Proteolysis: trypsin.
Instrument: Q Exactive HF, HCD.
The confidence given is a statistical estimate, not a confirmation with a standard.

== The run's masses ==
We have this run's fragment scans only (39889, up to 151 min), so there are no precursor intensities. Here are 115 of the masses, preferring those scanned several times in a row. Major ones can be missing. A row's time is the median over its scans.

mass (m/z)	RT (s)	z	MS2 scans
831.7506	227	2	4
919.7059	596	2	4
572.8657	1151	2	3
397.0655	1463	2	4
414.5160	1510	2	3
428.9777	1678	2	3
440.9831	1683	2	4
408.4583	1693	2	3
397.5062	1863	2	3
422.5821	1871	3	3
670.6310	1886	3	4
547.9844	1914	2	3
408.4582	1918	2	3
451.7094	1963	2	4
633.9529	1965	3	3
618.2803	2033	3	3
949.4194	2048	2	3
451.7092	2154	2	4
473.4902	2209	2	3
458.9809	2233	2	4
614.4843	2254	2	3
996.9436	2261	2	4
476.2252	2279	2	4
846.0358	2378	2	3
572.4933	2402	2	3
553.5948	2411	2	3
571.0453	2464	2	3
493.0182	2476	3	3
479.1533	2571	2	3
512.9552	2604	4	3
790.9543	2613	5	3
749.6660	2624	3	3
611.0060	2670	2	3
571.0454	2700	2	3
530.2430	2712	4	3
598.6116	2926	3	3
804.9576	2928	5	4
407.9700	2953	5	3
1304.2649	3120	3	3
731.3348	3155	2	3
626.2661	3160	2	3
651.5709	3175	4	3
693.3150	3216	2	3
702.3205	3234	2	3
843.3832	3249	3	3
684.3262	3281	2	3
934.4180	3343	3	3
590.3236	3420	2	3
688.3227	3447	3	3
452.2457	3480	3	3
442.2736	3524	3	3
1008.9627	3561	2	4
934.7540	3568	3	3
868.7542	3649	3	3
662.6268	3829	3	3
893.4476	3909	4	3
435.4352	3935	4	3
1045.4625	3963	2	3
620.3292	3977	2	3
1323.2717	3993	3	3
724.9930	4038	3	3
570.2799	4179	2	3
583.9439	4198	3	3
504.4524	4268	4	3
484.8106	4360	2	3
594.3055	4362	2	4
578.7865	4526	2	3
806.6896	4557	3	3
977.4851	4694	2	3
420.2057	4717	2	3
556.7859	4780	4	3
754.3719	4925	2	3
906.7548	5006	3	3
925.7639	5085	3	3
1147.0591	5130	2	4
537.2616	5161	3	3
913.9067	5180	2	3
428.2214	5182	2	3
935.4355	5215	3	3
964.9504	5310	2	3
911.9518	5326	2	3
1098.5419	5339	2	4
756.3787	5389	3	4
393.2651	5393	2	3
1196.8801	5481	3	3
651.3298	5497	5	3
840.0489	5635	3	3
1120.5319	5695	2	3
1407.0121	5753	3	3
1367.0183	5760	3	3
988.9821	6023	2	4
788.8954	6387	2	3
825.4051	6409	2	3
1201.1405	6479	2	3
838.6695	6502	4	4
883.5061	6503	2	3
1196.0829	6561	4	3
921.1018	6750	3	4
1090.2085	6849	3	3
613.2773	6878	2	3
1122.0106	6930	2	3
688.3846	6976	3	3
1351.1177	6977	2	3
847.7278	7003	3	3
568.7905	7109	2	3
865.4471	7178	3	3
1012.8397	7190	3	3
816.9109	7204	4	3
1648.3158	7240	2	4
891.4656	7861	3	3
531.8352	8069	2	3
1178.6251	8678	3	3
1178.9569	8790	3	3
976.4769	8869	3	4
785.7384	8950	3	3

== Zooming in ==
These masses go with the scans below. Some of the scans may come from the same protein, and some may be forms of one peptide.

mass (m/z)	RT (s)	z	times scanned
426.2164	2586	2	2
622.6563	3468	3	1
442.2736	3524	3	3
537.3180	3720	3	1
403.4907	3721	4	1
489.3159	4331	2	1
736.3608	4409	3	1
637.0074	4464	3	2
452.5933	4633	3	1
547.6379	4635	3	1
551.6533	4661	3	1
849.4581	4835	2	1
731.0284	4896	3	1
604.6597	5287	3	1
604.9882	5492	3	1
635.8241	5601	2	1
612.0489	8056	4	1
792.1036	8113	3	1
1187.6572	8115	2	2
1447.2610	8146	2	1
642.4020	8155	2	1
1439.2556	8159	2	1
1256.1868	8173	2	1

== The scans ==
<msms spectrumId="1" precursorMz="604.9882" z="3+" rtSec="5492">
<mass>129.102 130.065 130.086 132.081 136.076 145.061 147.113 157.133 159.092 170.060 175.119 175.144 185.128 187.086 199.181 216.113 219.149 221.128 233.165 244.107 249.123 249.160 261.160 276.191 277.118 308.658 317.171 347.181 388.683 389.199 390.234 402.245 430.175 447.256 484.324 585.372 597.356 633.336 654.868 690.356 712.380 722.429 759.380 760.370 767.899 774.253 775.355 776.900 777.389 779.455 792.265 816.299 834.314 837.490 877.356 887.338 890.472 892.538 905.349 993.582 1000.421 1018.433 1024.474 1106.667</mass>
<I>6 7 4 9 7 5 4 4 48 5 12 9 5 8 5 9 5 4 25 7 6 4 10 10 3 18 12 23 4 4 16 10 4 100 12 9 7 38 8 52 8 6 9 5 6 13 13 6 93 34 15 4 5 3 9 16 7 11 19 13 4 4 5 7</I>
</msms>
Proposed sequence: IFEDN(+0.98)SLTIGHTPLVR
Certainty: near certain, 99%
Identified fragments:
y(1) 175.119
a(2) 233.165
b(2) 261.160
y(7)^2 390.234
y(4) 484.324
y(5) 585.372
y(11)^2 597.356
y(12)^2 654.868
y(13)^2 712.380
y(6) 722.429
y(14)-18^2 767.899
y(14)^2 776.900
y(7) 779.455
y(8) 892.538
y(9) 993.582
y(10) 1106.667

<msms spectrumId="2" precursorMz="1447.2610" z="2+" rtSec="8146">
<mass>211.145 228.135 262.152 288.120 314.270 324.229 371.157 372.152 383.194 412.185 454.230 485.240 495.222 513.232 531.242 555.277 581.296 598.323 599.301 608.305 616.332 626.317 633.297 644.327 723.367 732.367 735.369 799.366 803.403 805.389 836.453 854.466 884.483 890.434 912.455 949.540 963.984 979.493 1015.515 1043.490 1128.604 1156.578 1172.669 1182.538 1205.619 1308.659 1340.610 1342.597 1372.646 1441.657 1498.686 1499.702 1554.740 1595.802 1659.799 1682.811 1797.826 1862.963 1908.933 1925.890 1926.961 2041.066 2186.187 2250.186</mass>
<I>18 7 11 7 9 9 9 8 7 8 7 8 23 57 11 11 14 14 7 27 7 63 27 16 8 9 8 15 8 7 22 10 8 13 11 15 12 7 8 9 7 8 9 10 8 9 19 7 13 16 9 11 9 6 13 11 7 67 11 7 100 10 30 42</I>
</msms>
Proposed sequence: AATEGTIPLIPGISTVSELMLGM(+15.99)DYGLK
Certainty: very likely, 90%
Identified fragments:
int IP 211.145
int TEG 288.120
int IPL 324.229
b(5)-18 412.185
b(6)-18 513.232
b(6) 531.242
a(7) 616.332
b(7)-18 626.317
b(7) 644.327
b(8)-18 723.367
y(7)-64 735.369
y(7) 799.366
b(9)-18 836.453
b(9) 854.466
y(8) 912.455
b(10)-18 949.540
y(18)^2 963.984
y(9)-64 979.493
y(9) 1043.490
y(10) 1156.578
y(12)-64 1308.659
y(12) 1372.646
y(15)-64 1595.802
y(15) 1659.799
y(18)-64 1862.963
y(18)-18 1908.933
y(18) 1926.961
y(21)-64 2186.187
y(21) 2250.186

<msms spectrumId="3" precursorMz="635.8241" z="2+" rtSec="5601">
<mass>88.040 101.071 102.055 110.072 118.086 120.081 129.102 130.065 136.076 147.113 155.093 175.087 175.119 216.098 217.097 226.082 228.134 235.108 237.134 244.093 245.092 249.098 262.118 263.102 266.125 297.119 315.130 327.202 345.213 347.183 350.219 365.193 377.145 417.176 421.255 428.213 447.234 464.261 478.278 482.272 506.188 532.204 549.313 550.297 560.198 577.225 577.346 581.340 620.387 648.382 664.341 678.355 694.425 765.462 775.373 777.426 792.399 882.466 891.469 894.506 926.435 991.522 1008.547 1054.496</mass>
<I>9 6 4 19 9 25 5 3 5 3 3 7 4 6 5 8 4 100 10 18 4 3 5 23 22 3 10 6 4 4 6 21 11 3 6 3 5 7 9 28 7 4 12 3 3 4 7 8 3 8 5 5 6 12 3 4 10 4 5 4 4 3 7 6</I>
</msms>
Proposed sequence: DFNEALVHQVV
Certainty: near certain, 99%
Identified fragments:
a(1) 88.040
Q immonium 101.071
E immonium 102.055
H immonium 110.072
y(1) 118.086
F immonium 120.081
int NE-28 216.098
int NE-18 226.082
int QV 228.134
a(2) 235.108
int VH 237.134
int NE 244.093
b(2)-18 245.092
int FN 262.118
b(2) 263.102
int HQ 266.125
int NEA-18 297.119
int NEA 315.130
y(3)-18 327.202
y(3) 345.213
int LVH 350.219
int VHQ 365.193
b(3) 377.145
int ALVH 421.255
int NEAL 428.213
y(4)-18 464.261
int LVHQ 478.278
y(4) 482.272
b(4) 506.188
b(5)-17 560.198
b(5) 577.225
y(5) 581.340
y(6) 694.425
y(7) 765.462
y(8) 894.506
b(8) 926.435
y(9)-17 991.522
y(9) 1008.547
b(9) 1054.496

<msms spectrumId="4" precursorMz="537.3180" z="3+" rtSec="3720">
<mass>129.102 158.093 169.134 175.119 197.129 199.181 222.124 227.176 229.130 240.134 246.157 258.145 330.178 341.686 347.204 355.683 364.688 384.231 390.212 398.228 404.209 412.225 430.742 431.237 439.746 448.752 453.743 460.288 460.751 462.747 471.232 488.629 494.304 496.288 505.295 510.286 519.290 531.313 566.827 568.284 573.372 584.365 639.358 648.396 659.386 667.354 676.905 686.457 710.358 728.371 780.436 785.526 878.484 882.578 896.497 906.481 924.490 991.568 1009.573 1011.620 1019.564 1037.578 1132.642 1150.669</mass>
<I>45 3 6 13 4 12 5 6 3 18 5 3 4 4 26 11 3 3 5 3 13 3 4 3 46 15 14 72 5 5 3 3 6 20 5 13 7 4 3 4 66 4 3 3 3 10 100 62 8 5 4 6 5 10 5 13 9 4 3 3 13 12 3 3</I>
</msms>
Proposed sequence: EQGKREPVLILTAR
Certainty: near certain, 99%
Identified fragments:
y(1)-17 158.093
int PV-28 169.134
y(1) 175.119
int PV 197.129
int LI-28 199.181
int LI 227.176
y(2)-17 229.130
y(2) 246.157
y(3)-17 330.178
y(3) 347.204
b(6)-18^2 355.683
b(6)^2 364.688
b(7)-18^2 404.209
b(8)-18^2 453.743
y(4) 460.288
b(8)^2 462.747
y(13)^3 494.304
b(9)-18^2 510.286
b(9)^2 519.290
parent-18^3 531.313
b(10)-18^2 566.827
y(5) 573.372
y(10)^2 584.365
y(6) 686.457
b(6)-18 710.358
b(6) 728.371
y(7) 785.526
y(8) 882.578
a(8) 896.497
b(8)-18 906.481
b(8) 924.490
a(9) 1009.573
y(9) 1011.620
b(9)-18 1019.564
b(9) 1037.578
b(10)-18 1132.642
b(10) 1150.669

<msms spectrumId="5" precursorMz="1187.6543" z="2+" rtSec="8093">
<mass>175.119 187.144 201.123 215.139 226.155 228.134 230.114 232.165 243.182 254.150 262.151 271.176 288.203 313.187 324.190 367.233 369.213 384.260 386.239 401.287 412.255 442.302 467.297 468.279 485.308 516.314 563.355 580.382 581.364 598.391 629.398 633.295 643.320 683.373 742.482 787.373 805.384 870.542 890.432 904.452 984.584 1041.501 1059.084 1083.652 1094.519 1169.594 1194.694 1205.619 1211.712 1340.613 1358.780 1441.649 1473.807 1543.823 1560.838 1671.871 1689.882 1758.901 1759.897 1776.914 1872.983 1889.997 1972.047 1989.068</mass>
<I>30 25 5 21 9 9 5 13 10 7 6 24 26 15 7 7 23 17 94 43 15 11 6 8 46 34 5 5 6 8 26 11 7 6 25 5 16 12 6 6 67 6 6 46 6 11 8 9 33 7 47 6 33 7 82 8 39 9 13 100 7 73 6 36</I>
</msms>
Proposed sequence: TIK(+43.01)VLSESDFQVNQLLDILR
Certainty: very likely, 90%
Identified fragments:
y(1) 175.119
a(2) 187.144
int LS 201.123
b(2) 215.139
int QV 228.134
y(2)-17 271.176
y(2) 288.203
b(3)-17 369.213
y(3)-17 384.260
b(3) 386.239
y(3) 401.287
b(4)-18 467.297
b(4)-17 468.279
b(4) 485.308
y(4) 516.314
b(5)-18 580.382
b(5)-17 581.364
b(5) 598.391
y(5) 629.398
y(6) 742.482
y(7) 870.542
y(8) 984.584
y(9) 1083.652
y(10)-17 1194.694
y(10) 1211.712
y(11) 1358.780
y(12) 1473.807
y(13)-17 1543.823
y(13) 1560.838
y(14)-18 1671.871
y(14) 1689.882
y(15)-18 1758.901
y(15)-17 1759.897
y(15) 1776.914
y(16)-17 1872.983
y(16) 1889.997
y(17)-17 1972.047
y(17) 1989.068

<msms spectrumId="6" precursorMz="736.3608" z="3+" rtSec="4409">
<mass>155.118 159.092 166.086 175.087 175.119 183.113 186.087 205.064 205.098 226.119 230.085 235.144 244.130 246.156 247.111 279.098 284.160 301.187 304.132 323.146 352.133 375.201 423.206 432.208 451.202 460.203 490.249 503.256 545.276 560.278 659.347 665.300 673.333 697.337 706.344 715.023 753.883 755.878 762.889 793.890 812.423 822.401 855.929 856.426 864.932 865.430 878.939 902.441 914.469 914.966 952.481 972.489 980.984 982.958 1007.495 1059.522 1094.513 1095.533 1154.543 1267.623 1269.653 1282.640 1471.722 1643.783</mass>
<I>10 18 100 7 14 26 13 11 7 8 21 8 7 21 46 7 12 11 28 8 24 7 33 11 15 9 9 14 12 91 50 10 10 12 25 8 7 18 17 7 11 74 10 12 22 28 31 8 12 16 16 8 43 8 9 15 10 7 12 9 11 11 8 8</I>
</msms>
Proposed sequence: VM(+15.99)GFIGGTSDRPAPISDKEVD
Certainty: very likely, 90%
Identified fragments:
b(2)-64 183.113
b(2) 247.111
b(3) 304.132
int M(+15.99)GF 352.133
int GFIG 375.201
a(4) 423.206
b(4) 451.202
int SDKE 460.203
y(4) 490.249
y(13)-17^2 706.344
parent-64^3 715.023
y(15)^2 793.890
y(16)^2 822.401
y(17)^2 878.939
y(8) 902.441
b(18)-18^2 914.469
b(18)-18^2 iso1 914.966
y(18)^2 952.481
y(19)^2 980.984
y(16) 1643.783

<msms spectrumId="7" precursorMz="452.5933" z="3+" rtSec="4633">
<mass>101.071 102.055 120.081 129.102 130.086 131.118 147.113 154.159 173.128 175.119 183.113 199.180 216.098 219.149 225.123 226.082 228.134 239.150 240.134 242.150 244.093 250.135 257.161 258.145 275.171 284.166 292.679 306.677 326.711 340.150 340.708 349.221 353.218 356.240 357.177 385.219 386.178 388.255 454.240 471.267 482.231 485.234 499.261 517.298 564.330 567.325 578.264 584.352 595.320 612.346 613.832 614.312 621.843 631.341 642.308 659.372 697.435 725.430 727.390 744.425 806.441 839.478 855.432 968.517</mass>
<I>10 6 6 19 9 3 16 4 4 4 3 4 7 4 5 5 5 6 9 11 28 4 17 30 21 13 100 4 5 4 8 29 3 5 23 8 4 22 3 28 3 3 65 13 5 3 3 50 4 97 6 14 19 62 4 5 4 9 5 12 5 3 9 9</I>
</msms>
Proposed sequence: IDRNILNELQK
Certainty: near certain, 99%
Identified fragments:
Q immonium 101.071
E immonium 102.055
y(1)-18 129.102
y(1)-17 130.086
y(1) 147.113
int NE-28 216.098
int NE-18 226.082
int NI 228.134
int LQ 242.150
int NE 244.093
b(4)^2 250.135
y(2)-18 257.161
y(2)-17 258.145
y(2) 275.171
b(5)^2 306.677
int LNE 357.177
b(3) 385.219
int DRN 386.178
y(3) 388.255
a(4) 471.267
b(4)-17 482.231
int NELQ 485.234
b(4) 499.261
y(4) 517.298
y(9)^2 564.330
a(5) 584.352
b(5)-17 595.320
b(5) 612.346
y(5)-17 614.312
y(10)^2 621.843
y(5) 631.341
a(6) 697.435
b(6) 725.430
y(6) 744.425
b(7) 839.478
b(8) 968.517

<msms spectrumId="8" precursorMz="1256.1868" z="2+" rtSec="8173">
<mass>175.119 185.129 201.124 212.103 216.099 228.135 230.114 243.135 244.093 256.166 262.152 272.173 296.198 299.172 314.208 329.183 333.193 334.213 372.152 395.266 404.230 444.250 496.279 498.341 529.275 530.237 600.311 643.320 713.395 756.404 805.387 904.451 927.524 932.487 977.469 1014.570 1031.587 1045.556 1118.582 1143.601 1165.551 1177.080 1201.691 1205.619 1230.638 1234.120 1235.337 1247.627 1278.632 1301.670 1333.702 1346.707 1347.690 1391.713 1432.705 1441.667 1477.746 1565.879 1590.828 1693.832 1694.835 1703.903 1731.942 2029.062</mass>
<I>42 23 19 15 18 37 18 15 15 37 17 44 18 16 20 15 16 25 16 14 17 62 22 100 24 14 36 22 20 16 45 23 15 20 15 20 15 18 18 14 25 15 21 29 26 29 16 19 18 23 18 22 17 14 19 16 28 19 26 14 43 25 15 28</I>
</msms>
Proposed sequence: ALAINPDILLMDEAFSALDPLIR
Certainty: very likely, 90%
Identified fragments:
y(1) 175.119
b(2) 185.129
b(3) 256.166
int AIN 299.172
y(4) 498.341
y(9)-17 1014.570
y(9) 1031.587
y(12) 1346.707
b(13)-18 1391.713
y(13) 1477.746
y(14) 1590.828
y(15) 1703.903
y(18) 2029.062

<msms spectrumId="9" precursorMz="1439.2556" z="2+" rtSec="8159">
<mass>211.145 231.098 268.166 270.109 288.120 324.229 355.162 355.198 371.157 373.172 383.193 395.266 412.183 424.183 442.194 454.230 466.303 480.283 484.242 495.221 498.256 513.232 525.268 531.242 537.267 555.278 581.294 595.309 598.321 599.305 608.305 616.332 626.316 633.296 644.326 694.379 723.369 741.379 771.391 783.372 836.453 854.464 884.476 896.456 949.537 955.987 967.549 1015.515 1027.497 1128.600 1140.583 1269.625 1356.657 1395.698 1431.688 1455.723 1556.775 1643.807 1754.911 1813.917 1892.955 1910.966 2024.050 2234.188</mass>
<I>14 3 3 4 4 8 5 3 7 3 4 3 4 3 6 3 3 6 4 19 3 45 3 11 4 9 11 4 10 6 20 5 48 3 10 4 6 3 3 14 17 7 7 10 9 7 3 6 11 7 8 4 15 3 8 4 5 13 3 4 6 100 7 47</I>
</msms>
Compared with scan 2, the neutral mass is about 16.01 Da lighter. The peaks in common include that scan's b(6), b(7) and b(9). Moved by the same mass: scan 2's y(7) to 783.372, y(8) to 896.456, y(9) to 1027.497, y(10) to 1140.583, y(12) to 1356.657.
Proposed sequence: AATEGTIPLIPGISTVSELMLGMDYGLK
Certainty: near certain, 99%
Identified fragments:
int IP 211.145
int TE 231.098
int IPG 268.166
int TEG-18 270.109
int TEG 288.120
int IPL 324.229
b(4)-18 355.162
int PGIS 355.198
b(4) 373.172
b(5)-18 412.183
y(4) 480.283
b(6)-18 513.232
b(6) 531.242
y(5) 595.309
a(7) 616.332
b(7)-18 626.316
b(7) 644.326
b(8)-18 723.369
b(8) 741.379
y(7) 783.372
b(9)-18 836.453
b(9) 854.464
y(8) 896.456
b(10)-18 949.537
y(18)^2 955.987
b(10) 967.549
y(9) 1027.497
y(10) 1140.583
y(11) 1269.625
y(12) 1356.657
y(13) 1455.723
y(14) 1556.775
y(15) 1643.807
y(17) 1813.917
y(18)-18 1892.955
y(18) 1910.966
y(19) 2024.050
y(21) 2234.188

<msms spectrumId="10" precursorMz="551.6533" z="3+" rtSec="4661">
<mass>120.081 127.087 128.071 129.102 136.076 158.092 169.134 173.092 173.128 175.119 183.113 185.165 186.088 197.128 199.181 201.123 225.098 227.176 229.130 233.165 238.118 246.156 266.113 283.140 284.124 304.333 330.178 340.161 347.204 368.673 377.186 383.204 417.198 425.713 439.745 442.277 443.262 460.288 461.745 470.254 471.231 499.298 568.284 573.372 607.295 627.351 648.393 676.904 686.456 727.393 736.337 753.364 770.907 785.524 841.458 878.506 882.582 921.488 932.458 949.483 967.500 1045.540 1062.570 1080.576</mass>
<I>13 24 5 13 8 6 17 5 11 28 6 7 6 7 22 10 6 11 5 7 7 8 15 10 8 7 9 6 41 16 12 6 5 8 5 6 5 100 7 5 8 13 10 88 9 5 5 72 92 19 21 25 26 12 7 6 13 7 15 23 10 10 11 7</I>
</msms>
Compared with scan 4, this peptide measures about 43.01 Da heavier. Recurring here: scan 4's y(1), y(2), y(3), y(4), y(5), y(6), y(7) and y(8). Moved by the same mass: that scan's b(8) to 967.500, b(9) to 1080.576.
Proposed sequence: EQGK(+43.01)REPVLILTAR
Certainty: very likely, 85%
Identified fragments:
y(1)-17 158.092
int PV-28 169.134
int TA 173.092
y(1) 175.119
int QG 186.088
int PV 197.128
int LI-28 199.181
int LI 227.176
y(2)-17 229.130
y(2) 246.156
y(3)-17 330.178
y(3) 347.204
b(6)-18^2 377.186
int REP 383.204
b(7)-18^2 425.713
y(4)-18 442.277
y(4)-17 443.262
y(4) 460.288
y(5) 573.372
y(6) 686.456
b(6)-18 753.364
y(7) 785.524
y(8) 882.582
b(8)-18 949.483
b(8) 967.500
b(9)-18 1062.570
b(9) 1080.576

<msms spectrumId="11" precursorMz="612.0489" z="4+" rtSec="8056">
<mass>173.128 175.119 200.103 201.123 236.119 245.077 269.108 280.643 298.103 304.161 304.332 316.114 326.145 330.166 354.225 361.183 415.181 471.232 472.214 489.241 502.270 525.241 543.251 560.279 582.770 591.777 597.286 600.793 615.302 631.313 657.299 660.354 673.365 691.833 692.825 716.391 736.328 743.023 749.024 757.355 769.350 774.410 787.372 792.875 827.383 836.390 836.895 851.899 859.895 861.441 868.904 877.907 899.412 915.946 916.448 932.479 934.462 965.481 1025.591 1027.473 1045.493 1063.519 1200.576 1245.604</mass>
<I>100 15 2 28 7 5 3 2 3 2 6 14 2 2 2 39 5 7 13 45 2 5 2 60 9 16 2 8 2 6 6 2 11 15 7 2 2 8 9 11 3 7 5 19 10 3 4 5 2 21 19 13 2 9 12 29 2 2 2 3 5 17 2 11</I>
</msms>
Proposed sequence: AVEDAVK(+14.02)EM(+15.99)LEHMASTLAQGER
Certainty: toss-up, 60%
Not ruled out: AVED(+14.02)AVKEM(+15.99)LEHMASTLAQGER (long shot, 10%); AVEDAVKE(+14.02)M(+15.99)LEHMASTLAQGER (long shot, 5%); AVEDAVKEM(+15.99)LE(+14.02)HMASTLAQGER (long shot, 5%)
These differ only in where the modification sits.
Identified fragments (best match):
y(1) 175.119
int AQ 200.103
y(4)-18^2 236.119
int ED 245.077
int HM 269.108
y(5)^2 280.643
int EDA-18 298.103
y(2) 304.161
int EDA 316.114
y(3) 361.183
b(4) 415.181
y(4)-18 471.232
y(4)-17 472.214
y(4) 489.241
y(5)-17 543.251
y(5) 560.279
y(11)^2 600.793
y(6) 673.365
b(12)^2 691.833
b(13)^2 757.355
y(7) 774.410
b(14)^2 792.875
b(15)-18^2 827.383
b(15)^2 836.390
b(15)^2 iso1 836.895
y(15)^2 859.895
y(8) 861.441
b(16)-18^2 877.907
y(9) 932.479
y(10) 1063.519
y(11) 1200.576
b(11) 1245.604

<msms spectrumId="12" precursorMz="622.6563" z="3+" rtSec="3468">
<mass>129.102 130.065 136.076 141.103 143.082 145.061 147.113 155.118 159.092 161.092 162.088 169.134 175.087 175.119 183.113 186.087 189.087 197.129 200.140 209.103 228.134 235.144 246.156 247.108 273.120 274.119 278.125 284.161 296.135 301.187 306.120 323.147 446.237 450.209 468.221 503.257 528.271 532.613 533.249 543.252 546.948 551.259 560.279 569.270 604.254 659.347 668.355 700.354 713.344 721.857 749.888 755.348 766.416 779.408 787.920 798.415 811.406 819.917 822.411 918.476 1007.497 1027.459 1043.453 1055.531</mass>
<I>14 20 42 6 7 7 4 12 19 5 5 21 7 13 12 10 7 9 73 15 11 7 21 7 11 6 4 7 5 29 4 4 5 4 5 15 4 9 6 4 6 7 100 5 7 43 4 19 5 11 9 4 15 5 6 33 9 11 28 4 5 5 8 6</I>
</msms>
Proposed sequence: no confident match

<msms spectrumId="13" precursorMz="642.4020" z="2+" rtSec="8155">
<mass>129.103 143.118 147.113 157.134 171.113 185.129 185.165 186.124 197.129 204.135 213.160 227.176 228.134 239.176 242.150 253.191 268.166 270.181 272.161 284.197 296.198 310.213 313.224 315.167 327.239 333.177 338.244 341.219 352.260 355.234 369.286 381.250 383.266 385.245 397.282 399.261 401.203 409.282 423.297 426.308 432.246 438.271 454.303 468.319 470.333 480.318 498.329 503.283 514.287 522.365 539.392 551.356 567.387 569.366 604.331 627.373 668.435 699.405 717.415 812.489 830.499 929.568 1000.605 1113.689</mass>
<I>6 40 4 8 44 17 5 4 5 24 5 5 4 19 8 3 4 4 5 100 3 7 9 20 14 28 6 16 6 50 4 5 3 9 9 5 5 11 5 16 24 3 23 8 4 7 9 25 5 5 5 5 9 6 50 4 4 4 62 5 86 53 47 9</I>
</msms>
Proposed sequence: GLLAVLLTAVEGK
Certainty: near certain, 99%
Identified fragments:
y(1)-18 129.103
a(2) 143.118
y(1) 147.113
int LA-28 157.134
b(2) 171.113
int LA 185.129
int VL-28 185.165
y(2)-18 186.124
y(2) 204.135
int VL 213.160
int LL 227.176
int TAV 272.161
b(3) 284.197
y(3)-18 315.167
a(4) 327.239
y(3) 333.177
b(4) 355.234
int LTAV 385.245
int LLAV 397.282
int LLTA 399.261
int TAVE 401.203
a(5) 426.308
y(4) 432.246
b(5) 454.303
y(5) 503.283
a(6) 539.392
b(6) 567.387
y(6) 604.331
y(7)-18 699.405
y(7) 717.415
y(8)-18 812.489
y(8) 830.499
y(9) 929.568
y(10) 1000.605
y(11) 1113.689

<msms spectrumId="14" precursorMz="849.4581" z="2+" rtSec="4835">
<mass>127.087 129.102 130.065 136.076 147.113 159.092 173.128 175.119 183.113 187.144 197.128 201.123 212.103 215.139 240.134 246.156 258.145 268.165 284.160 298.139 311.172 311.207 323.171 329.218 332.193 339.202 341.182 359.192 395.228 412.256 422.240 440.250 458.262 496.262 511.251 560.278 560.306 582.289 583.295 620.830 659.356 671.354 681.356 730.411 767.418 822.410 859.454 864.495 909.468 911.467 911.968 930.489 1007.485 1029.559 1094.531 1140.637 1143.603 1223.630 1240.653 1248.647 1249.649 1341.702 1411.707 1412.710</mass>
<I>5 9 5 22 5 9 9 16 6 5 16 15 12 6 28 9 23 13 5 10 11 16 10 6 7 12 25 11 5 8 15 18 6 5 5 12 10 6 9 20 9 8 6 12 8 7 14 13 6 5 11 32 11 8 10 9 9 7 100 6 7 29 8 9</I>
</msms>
Proposed sequence: VGTVTPNVAEAVK(+100.02)NAK
Certainty: very likely, 90%
Identified fragments:
a(2) 129.102
y(1) 147.113
y(2)-17 201.123
int PN 212.103
b(3)-18 240.134
b(3) 258.145
int PNV 311.172
y(3) 332.193
b(4)-18 339.202
int GTVT 359.192
b(5)-18 440.250
b(5) 458.262
int PNVAE 511.251
y(4) 560.306
int PNVAEA 582.289
y(11)^2 620.830
y(12)^2 671.354
y(6) 730.411
y(7) 859.454
y(8) 930.489
y(9) 1029.559
y(10) 1143.603
y(11)-17 1223.630
y(11) 1240.653
y(12) 1341.702

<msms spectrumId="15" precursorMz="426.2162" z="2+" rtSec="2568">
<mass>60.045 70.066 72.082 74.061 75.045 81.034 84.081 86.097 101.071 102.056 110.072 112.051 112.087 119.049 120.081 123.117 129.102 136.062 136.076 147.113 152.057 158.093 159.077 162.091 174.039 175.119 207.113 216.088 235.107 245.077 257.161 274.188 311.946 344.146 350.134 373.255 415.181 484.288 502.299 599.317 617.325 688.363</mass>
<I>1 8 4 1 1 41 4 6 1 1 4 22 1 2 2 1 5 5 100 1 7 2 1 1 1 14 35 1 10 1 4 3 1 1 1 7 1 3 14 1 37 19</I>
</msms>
Proposed sequence: YADEVVR
Certainty: near certain, 99%
Identified fragments:
V immonium 72.082
E immonium 102.056
R-17 immonium 112.087
Y immonium 136.076
y(1)-17 158.093
y(1) 175.119
a(2) 207.113
b(2) 235.107
int DE 245.077
y(2)-17 257.161
y(2) 274.188
int DEV 344.146
b(3) 350.134
y(3) 373.255
int ADEV 415.181
y(4)-18 484.288
y(4) 502.299
y(5)-18 599.317
y(5) 617.325
y(6) 688.363

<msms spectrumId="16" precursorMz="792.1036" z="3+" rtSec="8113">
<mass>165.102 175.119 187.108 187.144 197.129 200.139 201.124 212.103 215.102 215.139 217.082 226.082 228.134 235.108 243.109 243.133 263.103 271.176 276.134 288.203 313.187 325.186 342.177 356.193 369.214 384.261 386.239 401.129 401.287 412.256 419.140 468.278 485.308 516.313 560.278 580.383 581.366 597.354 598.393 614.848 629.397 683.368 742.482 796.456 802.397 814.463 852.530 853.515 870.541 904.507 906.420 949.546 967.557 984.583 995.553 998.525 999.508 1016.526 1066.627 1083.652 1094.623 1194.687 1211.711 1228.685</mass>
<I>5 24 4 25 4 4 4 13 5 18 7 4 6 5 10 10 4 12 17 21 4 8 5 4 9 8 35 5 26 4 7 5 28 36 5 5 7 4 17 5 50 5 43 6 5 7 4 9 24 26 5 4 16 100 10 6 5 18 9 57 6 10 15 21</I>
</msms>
The same neutral mass as scan 5, in a different charge state and at about the same time. The peaks in common include scan 5's y(3), y(4), y(5), y(6), y(7), y(8), y(9) and y(10).
Proposed sequence: TIK(+43.01)VLSESDFQVNQLLDILR
Certainty: very likely, 90%
Identified fragments:
y(1) 175.119
a(2) 187.144
b(2)-18 197.129
int QV-28 200.139
int LS 201.124
b(2) 215.139
int SE 217.082
int QV 228.134
int DF-28 235.108
int NQ 243.109
int DF 263.103
y(2)-17 271.176
int FQ 276.134
y(2) 288.203
int QVN 342.177
int NQL 356.193
b(3)-17 369.214
y(3)-17 384.261
b(3) 386.239
y(3) 401.287
int SESD 419.140
b(4)-17 468.278
b(4) 485.308
y(4) 516.313
b(5)-18 580.383
b(5)-17 581.366
y(10)-18^2 597.354
b(5) 598.393
y(5) 629.397
y(6) 742.482
b(7)-18 796.456
b(7) 814.463
y(7)-18 852.530
y(7)-17 853.515
y(7) 870.541
y(8)-17 967.557
y(8) 984.583
b(9)-17 999.508
b(9) 1016.526
y(9)-17 1066.627
y(9) 1083.652
y(10)-17 1194.687
y(10) 1211.711

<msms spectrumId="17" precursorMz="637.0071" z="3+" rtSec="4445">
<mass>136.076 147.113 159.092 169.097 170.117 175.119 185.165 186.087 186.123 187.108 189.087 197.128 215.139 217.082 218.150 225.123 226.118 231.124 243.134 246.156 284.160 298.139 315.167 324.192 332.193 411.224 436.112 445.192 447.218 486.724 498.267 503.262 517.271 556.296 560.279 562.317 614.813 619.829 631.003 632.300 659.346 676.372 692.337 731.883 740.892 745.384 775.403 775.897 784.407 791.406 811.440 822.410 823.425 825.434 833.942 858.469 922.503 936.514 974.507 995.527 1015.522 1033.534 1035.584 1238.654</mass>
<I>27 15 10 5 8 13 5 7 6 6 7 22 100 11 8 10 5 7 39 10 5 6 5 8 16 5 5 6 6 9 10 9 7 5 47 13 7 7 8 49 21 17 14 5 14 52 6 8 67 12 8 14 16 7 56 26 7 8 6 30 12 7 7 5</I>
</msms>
Proposed sequence: EIVSELN(+0.98)KHIIGQDNAK
Certainty: near certain, 99%
Identified fragments:
y(1) 147.113
int VS-18 169.097
int GQ 186.087
int VS 187.108
int SE-28 189.087
a(2) 215.139
int SE 217.082
y(2) 218.150
b(2)-18 225.123
b(2) 243.134
y(3)-17 315.167
b(3)-18 324.192
y(3) 332.193
b(4)-18 411.224
int SELN(+0.98) 445.192
y(4) 447.218
y(9)^2 498.267
b(9)-18^2 517.271
y(15)^3 556.296
y(10)^2 562.317
y(11)^2 619.829
parent-18^3 631.003
y(6) 632.300
y(12)^2 676.372
y(13)-18^2 731.883
y(13)^2 740.892
y(7) 745.384
y(14)-18^2 775.403
y(14)-17^2 775.897
y(14)^2 784.407
y(15)-17^2 825.434
y(15)^2 833.942
y(8) 858.469
y(9) 995.527
b(9)-18 1033.534
y(11) 1238.654

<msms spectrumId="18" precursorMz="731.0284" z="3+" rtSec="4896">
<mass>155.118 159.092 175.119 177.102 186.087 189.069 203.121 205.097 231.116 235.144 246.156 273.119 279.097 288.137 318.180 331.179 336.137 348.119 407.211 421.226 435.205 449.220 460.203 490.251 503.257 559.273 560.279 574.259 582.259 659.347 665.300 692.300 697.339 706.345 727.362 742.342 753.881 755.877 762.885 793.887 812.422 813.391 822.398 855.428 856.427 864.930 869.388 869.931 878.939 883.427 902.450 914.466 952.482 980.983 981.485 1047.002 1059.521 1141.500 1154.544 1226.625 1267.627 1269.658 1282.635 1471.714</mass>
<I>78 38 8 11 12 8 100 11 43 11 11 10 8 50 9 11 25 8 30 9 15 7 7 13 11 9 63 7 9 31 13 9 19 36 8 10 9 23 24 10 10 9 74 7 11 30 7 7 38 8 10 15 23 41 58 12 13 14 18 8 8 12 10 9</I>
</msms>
Compared with scan 6, this peptide measures about 16.00 Da lighter. The peaks in common include that scan's y(4), y(8), y(15)^2, y(16)^2, y(17)^2, y(18)^2 and y(19)^2. Moved by the same mass: scan 6's b(2) to 231.116, b(3) to 288.137, b(4) to 435.205.
Proposed sequence: VMGFIGGTSDRPAPISDKEVD
Certainty: very likely, 90%
Identified fragments:
a(2) 203.121
b(2) 231.116
b(3) 288.137
int GFI 318.180
int MGF 336.137
a(4) 407.211
b(4) 435.205
int MGFI 449.220
int SDKE 460.203
y(4) 490.251
y(13)-17^2 706.345
y(15)^2 793.887
y(16)-18^2 813.391
y(16)^2 822.398
y(17)-18^2 869.931
y(17)^2 878.939
y(8) 902.450
y(18)^2 952.482
y(19)^2 980.983
y(19)^2 iso1 981.485

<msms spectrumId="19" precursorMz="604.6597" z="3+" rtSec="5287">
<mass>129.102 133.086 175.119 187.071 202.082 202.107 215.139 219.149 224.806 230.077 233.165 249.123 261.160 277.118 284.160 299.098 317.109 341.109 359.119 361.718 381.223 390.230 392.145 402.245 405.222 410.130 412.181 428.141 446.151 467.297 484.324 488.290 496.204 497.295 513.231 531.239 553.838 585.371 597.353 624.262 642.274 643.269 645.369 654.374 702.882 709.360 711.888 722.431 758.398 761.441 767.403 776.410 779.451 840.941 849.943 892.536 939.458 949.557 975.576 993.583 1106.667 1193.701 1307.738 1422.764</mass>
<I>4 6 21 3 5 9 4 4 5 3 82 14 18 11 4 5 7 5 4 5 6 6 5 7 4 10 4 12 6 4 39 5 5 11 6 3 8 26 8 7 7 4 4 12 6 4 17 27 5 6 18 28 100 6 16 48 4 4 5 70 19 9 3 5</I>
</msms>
Against scan 1, this peptide measures about 0.99 Da lighter. Shared peaks include that scan's y(5), y(6), y(7), y(7)^2, y(8), y(9), y(10) and y(11)^2. Shifted by that mass, divided by the ion's charge: that scan's y(12)^2 to 654.374, y(13)^2 to 711.888, y(14)^2 to 776.410.
Proposed sequence: IFEDNSLTIGHTPLVR
Certainty: near certain, 99%
Identified fragments:
y(1) 175.119
int NS 202.082
int LT 215.139
int DN 230.077
a(2) 233.165
int FE-28 249.123
b(2) 261.160
int FE 277.118
int DNS-18 299.098
int DNS 317.109
int EDN-18 341.109
int EDN 359.119
y(6)^2 361.718
y(7)-18^2 381.223
y(7)^2 390.230
int FED 392.145
int EDNS 446.151
y(4)-17 467.297
y(4) 484.324
y(9)-18^2 488.290
y(9)^2 497.295
y(10)^2 553.838
y(5) 585.371
y(11)^2 597.353
y(12)-18^2 645.369
y(12)^2 654.374
y(13)-18^2 702.882
y(13)^2 711.888
y(6) 722.431
y(7)-18 761.441
y(14)-18^2 767.403
y(14)^2 776.410
y(7) 779.451
y(15)-18^2 840.941
y(15)^2 849.943
y(8) 892.536
y(9)-18 975.576
y(9) 993.583
y(10) 1106.667
y(11) 1193.701
y(12) 1307.738
y(13) 1422.764

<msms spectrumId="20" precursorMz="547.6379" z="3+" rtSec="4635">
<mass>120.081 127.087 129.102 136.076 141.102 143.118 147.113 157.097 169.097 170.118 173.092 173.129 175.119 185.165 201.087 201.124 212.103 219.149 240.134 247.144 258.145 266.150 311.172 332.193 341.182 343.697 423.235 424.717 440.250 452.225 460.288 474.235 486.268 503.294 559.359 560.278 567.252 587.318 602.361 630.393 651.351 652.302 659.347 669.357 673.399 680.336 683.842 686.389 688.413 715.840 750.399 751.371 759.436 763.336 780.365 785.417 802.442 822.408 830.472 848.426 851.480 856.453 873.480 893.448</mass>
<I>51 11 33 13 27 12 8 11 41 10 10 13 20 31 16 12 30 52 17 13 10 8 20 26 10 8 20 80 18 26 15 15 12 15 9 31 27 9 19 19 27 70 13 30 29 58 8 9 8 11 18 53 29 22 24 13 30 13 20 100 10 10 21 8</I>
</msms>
Relative to scan 14, this peptide measures about 57.01 Da lighter. Shared peaks include scan 14's b(3), y(1) and y(3). Moved by the same mass: that scan's y(4) to 503.294, y(6) to 673.399, y(7) to 802.442, y(8) to 873.480.
Proposed sequence: VGTVTPNVAEAVK(+43.01)NAK
Certainty: very likely, 90%
Identified fragments:
a(2) 129.102
y(1) 147.113
b(2) 157.097
y(2)-17 201.124
b(3)-18 240.134
b(3) 258.145
int PNV 311.172
y(3) 332.193
b(5)-18 440.250
y(4)-17 486.268
y(4) 503.294
y(5) 602.361
b(7)-18 651.351
b(7) 669.357
y(6) 673.399
y(7)-17 785.417
y(7) 802.442
y(8)-17 856.453
y(8) 873.480

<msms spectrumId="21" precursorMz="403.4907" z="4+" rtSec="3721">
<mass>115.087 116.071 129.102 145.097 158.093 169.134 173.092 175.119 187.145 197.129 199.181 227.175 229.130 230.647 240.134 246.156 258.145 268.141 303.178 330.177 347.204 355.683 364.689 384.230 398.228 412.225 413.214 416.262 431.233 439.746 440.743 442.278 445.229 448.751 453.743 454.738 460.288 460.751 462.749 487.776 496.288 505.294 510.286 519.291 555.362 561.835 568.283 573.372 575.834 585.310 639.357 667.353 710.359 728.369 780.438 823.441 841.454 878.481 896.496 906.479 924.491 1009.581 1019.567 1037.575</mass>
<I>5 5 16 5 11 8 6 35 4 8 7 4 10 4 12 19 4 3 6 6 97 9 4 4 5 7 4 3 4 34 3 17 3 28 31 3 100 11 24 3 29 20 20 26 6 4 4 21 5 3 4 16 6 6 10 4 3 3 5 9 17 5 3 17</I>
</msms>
Proposed sequence: EQGKREPVLILTAR picked at isotope +1
Certainty: near certain, 99%
Identified fragments:
int TA-28 145.097
y(1)-17 158.093
int PV-28 169.134
int TA 173.092
y(1) 175.119
int PV 197.129
int LI-28 199.181
int LI 227.175
y(2)-17 229.130
y(4)^2 230.647
y(2) 246.156
y(3)-17 330.177
y(3) 347.204
b(6)-18^2 355.683
b(6)^2 364.689
b(7)^2 413.214
y(4)-18 442.278
b(8)-18^2 453.743
y(4) 460.288
b(8)^2 462.749
b(9)-18^2 510.286
b(9)^2 519.291
y(5)-18 555.362
y(5) 573.372
b(10)^2 575.834
b(6)-18 710.359
b(6) 728.369
a(8) 896.496
b(8)-18 906.479
b(8) 924.491
a(9) 1009.581
b(9)-18 1019.567
b(9) 1037.575

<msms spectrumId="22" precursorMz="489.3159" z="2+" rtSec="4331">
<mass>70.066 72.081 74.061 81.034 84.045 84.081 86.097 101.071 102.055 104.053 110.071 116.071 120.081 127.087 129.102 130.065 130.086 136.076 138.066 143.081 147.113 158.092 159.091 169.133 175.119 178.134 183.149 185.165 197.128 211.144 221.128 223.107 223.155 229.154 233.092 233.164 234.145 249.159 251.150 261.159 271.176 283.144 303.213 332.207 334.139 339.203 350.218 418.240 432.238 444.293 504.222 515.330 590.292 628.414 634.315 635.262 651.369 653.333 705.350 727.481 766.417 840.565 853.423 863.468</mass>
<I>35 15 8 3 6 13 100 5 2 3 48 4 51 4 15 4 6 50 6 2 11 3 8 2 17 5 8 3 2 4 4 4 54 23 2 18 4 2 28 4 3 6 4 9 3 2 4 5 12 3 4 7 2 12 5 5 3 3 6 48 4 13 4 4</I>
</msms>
Proposed sequence: HIVIAGVLR
Certainty: near certain, 99%
Identified fragments:
V immonium 72.081
L/I immonium 86.097
H immonium 110.071
y(1)-17 158.092
y(1) 175.119
a(2) 223.155
b(2) 251.150
y(2)-17 271.176
b(3)-18 332.207
b(3) 350.218
y(4) 444.293
y(5) 515.330
y(6) 628.414
y(7) 727.481
y(8) 840.565

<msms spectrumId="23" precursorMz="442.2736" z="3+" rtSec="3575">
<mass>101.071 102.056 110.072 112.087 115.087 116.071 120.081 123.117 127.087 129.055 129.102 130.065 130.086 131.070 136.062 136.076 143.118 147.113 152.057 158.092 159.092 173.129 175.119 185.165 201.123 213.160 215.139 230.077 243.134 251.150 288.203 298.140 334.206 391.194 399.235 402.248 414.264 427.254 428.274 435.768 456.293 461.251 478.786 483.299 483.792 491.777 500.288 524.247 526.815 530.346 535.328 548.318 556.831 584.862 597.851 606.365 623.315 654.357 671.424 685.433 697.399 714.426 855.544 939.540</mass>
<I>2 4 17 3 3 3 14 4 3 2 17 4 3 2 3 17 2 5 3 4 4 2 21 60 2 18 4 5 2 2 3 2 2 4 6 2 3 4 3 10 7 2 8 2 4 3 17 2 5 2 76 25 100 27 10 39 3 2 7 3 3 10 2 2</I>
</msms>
Proposed sequence: IVIERPAK(+43.01)SIR
Certainty: likely, 80%
Identified fragments:
E immonium 102.056
R-17 immonium 112.087
y(1)-17 158.092
int SI-28 173.129
y(1) 175.119
a(2) 185.165
int SI 201.123
b(2) 213.160
int IE-28 215.139
int IE 243.134
y(2) 288.203
int IER 399.235
y(7)-17^2 427.254
y(7)^2 435.768
y(8)-17^2 491.777
y(8)^2 500.288
y(9)-17^2 548.318
y(9)^2 556.831
y(10)-17^2 597.851
y(10)^2 606.365
y(6)-17 697.399
y(6) 714.426

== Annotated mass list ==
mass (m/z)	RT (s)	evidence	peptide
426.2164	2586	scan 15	YADEVVR
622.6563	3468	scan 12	no label
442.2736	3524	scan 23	IVIERPAK(+43.01)SIR (uncertain)
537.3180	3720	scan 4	EQGKREPVLILTAR
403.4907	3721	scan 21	EQGKREPVLILTAR picked at isotope +1
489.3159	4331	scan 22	HIVIAGVLR
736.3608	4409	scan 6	VM(+15.99)GFIGGTSDRPAPISDKEVD
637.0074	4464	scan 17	EIVSELN(+0.98)KHIIGQDNAK
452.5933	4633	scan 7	IDRNILNELQK
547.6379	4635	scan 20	VGTVTPNVAEAVK(+43.01)NAK
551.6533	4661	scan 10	EQGK(+43.01)REPVLILTAR
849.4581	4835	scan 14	VGTVTPNVAEAVK(+100.02)NAK
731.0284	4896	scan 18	VMGFIGGTSDRPAPISDKEVD
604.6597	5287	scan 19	IFEDNSLTIGHTPLVR
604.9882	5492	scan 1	IFEDN(+0.98)SLTIGHTPLVR
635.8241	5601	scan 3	DFNEALVHQVV
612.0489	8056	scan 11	AVEDAVK(+14.02)EM(+15.99)LEHMASTLAQGER (site uncertain)
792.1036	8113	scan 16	TIK(+43.01)VLSESDFQVNQLLDILR
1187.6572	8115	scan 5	TIK(+43.01)VLSESDFQVNQLLDILR
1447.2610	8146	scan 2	AATEGTIPLIPGISTVSELMLGM(+15.99)DYGLK
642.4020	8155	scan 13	GLLAVLLTAVEGK
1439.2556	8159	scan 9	AATEGTIPLIPGISTVSELMLGMDYGLK
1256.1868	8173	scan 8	ALAINPDILLMDEAFSALDPLIR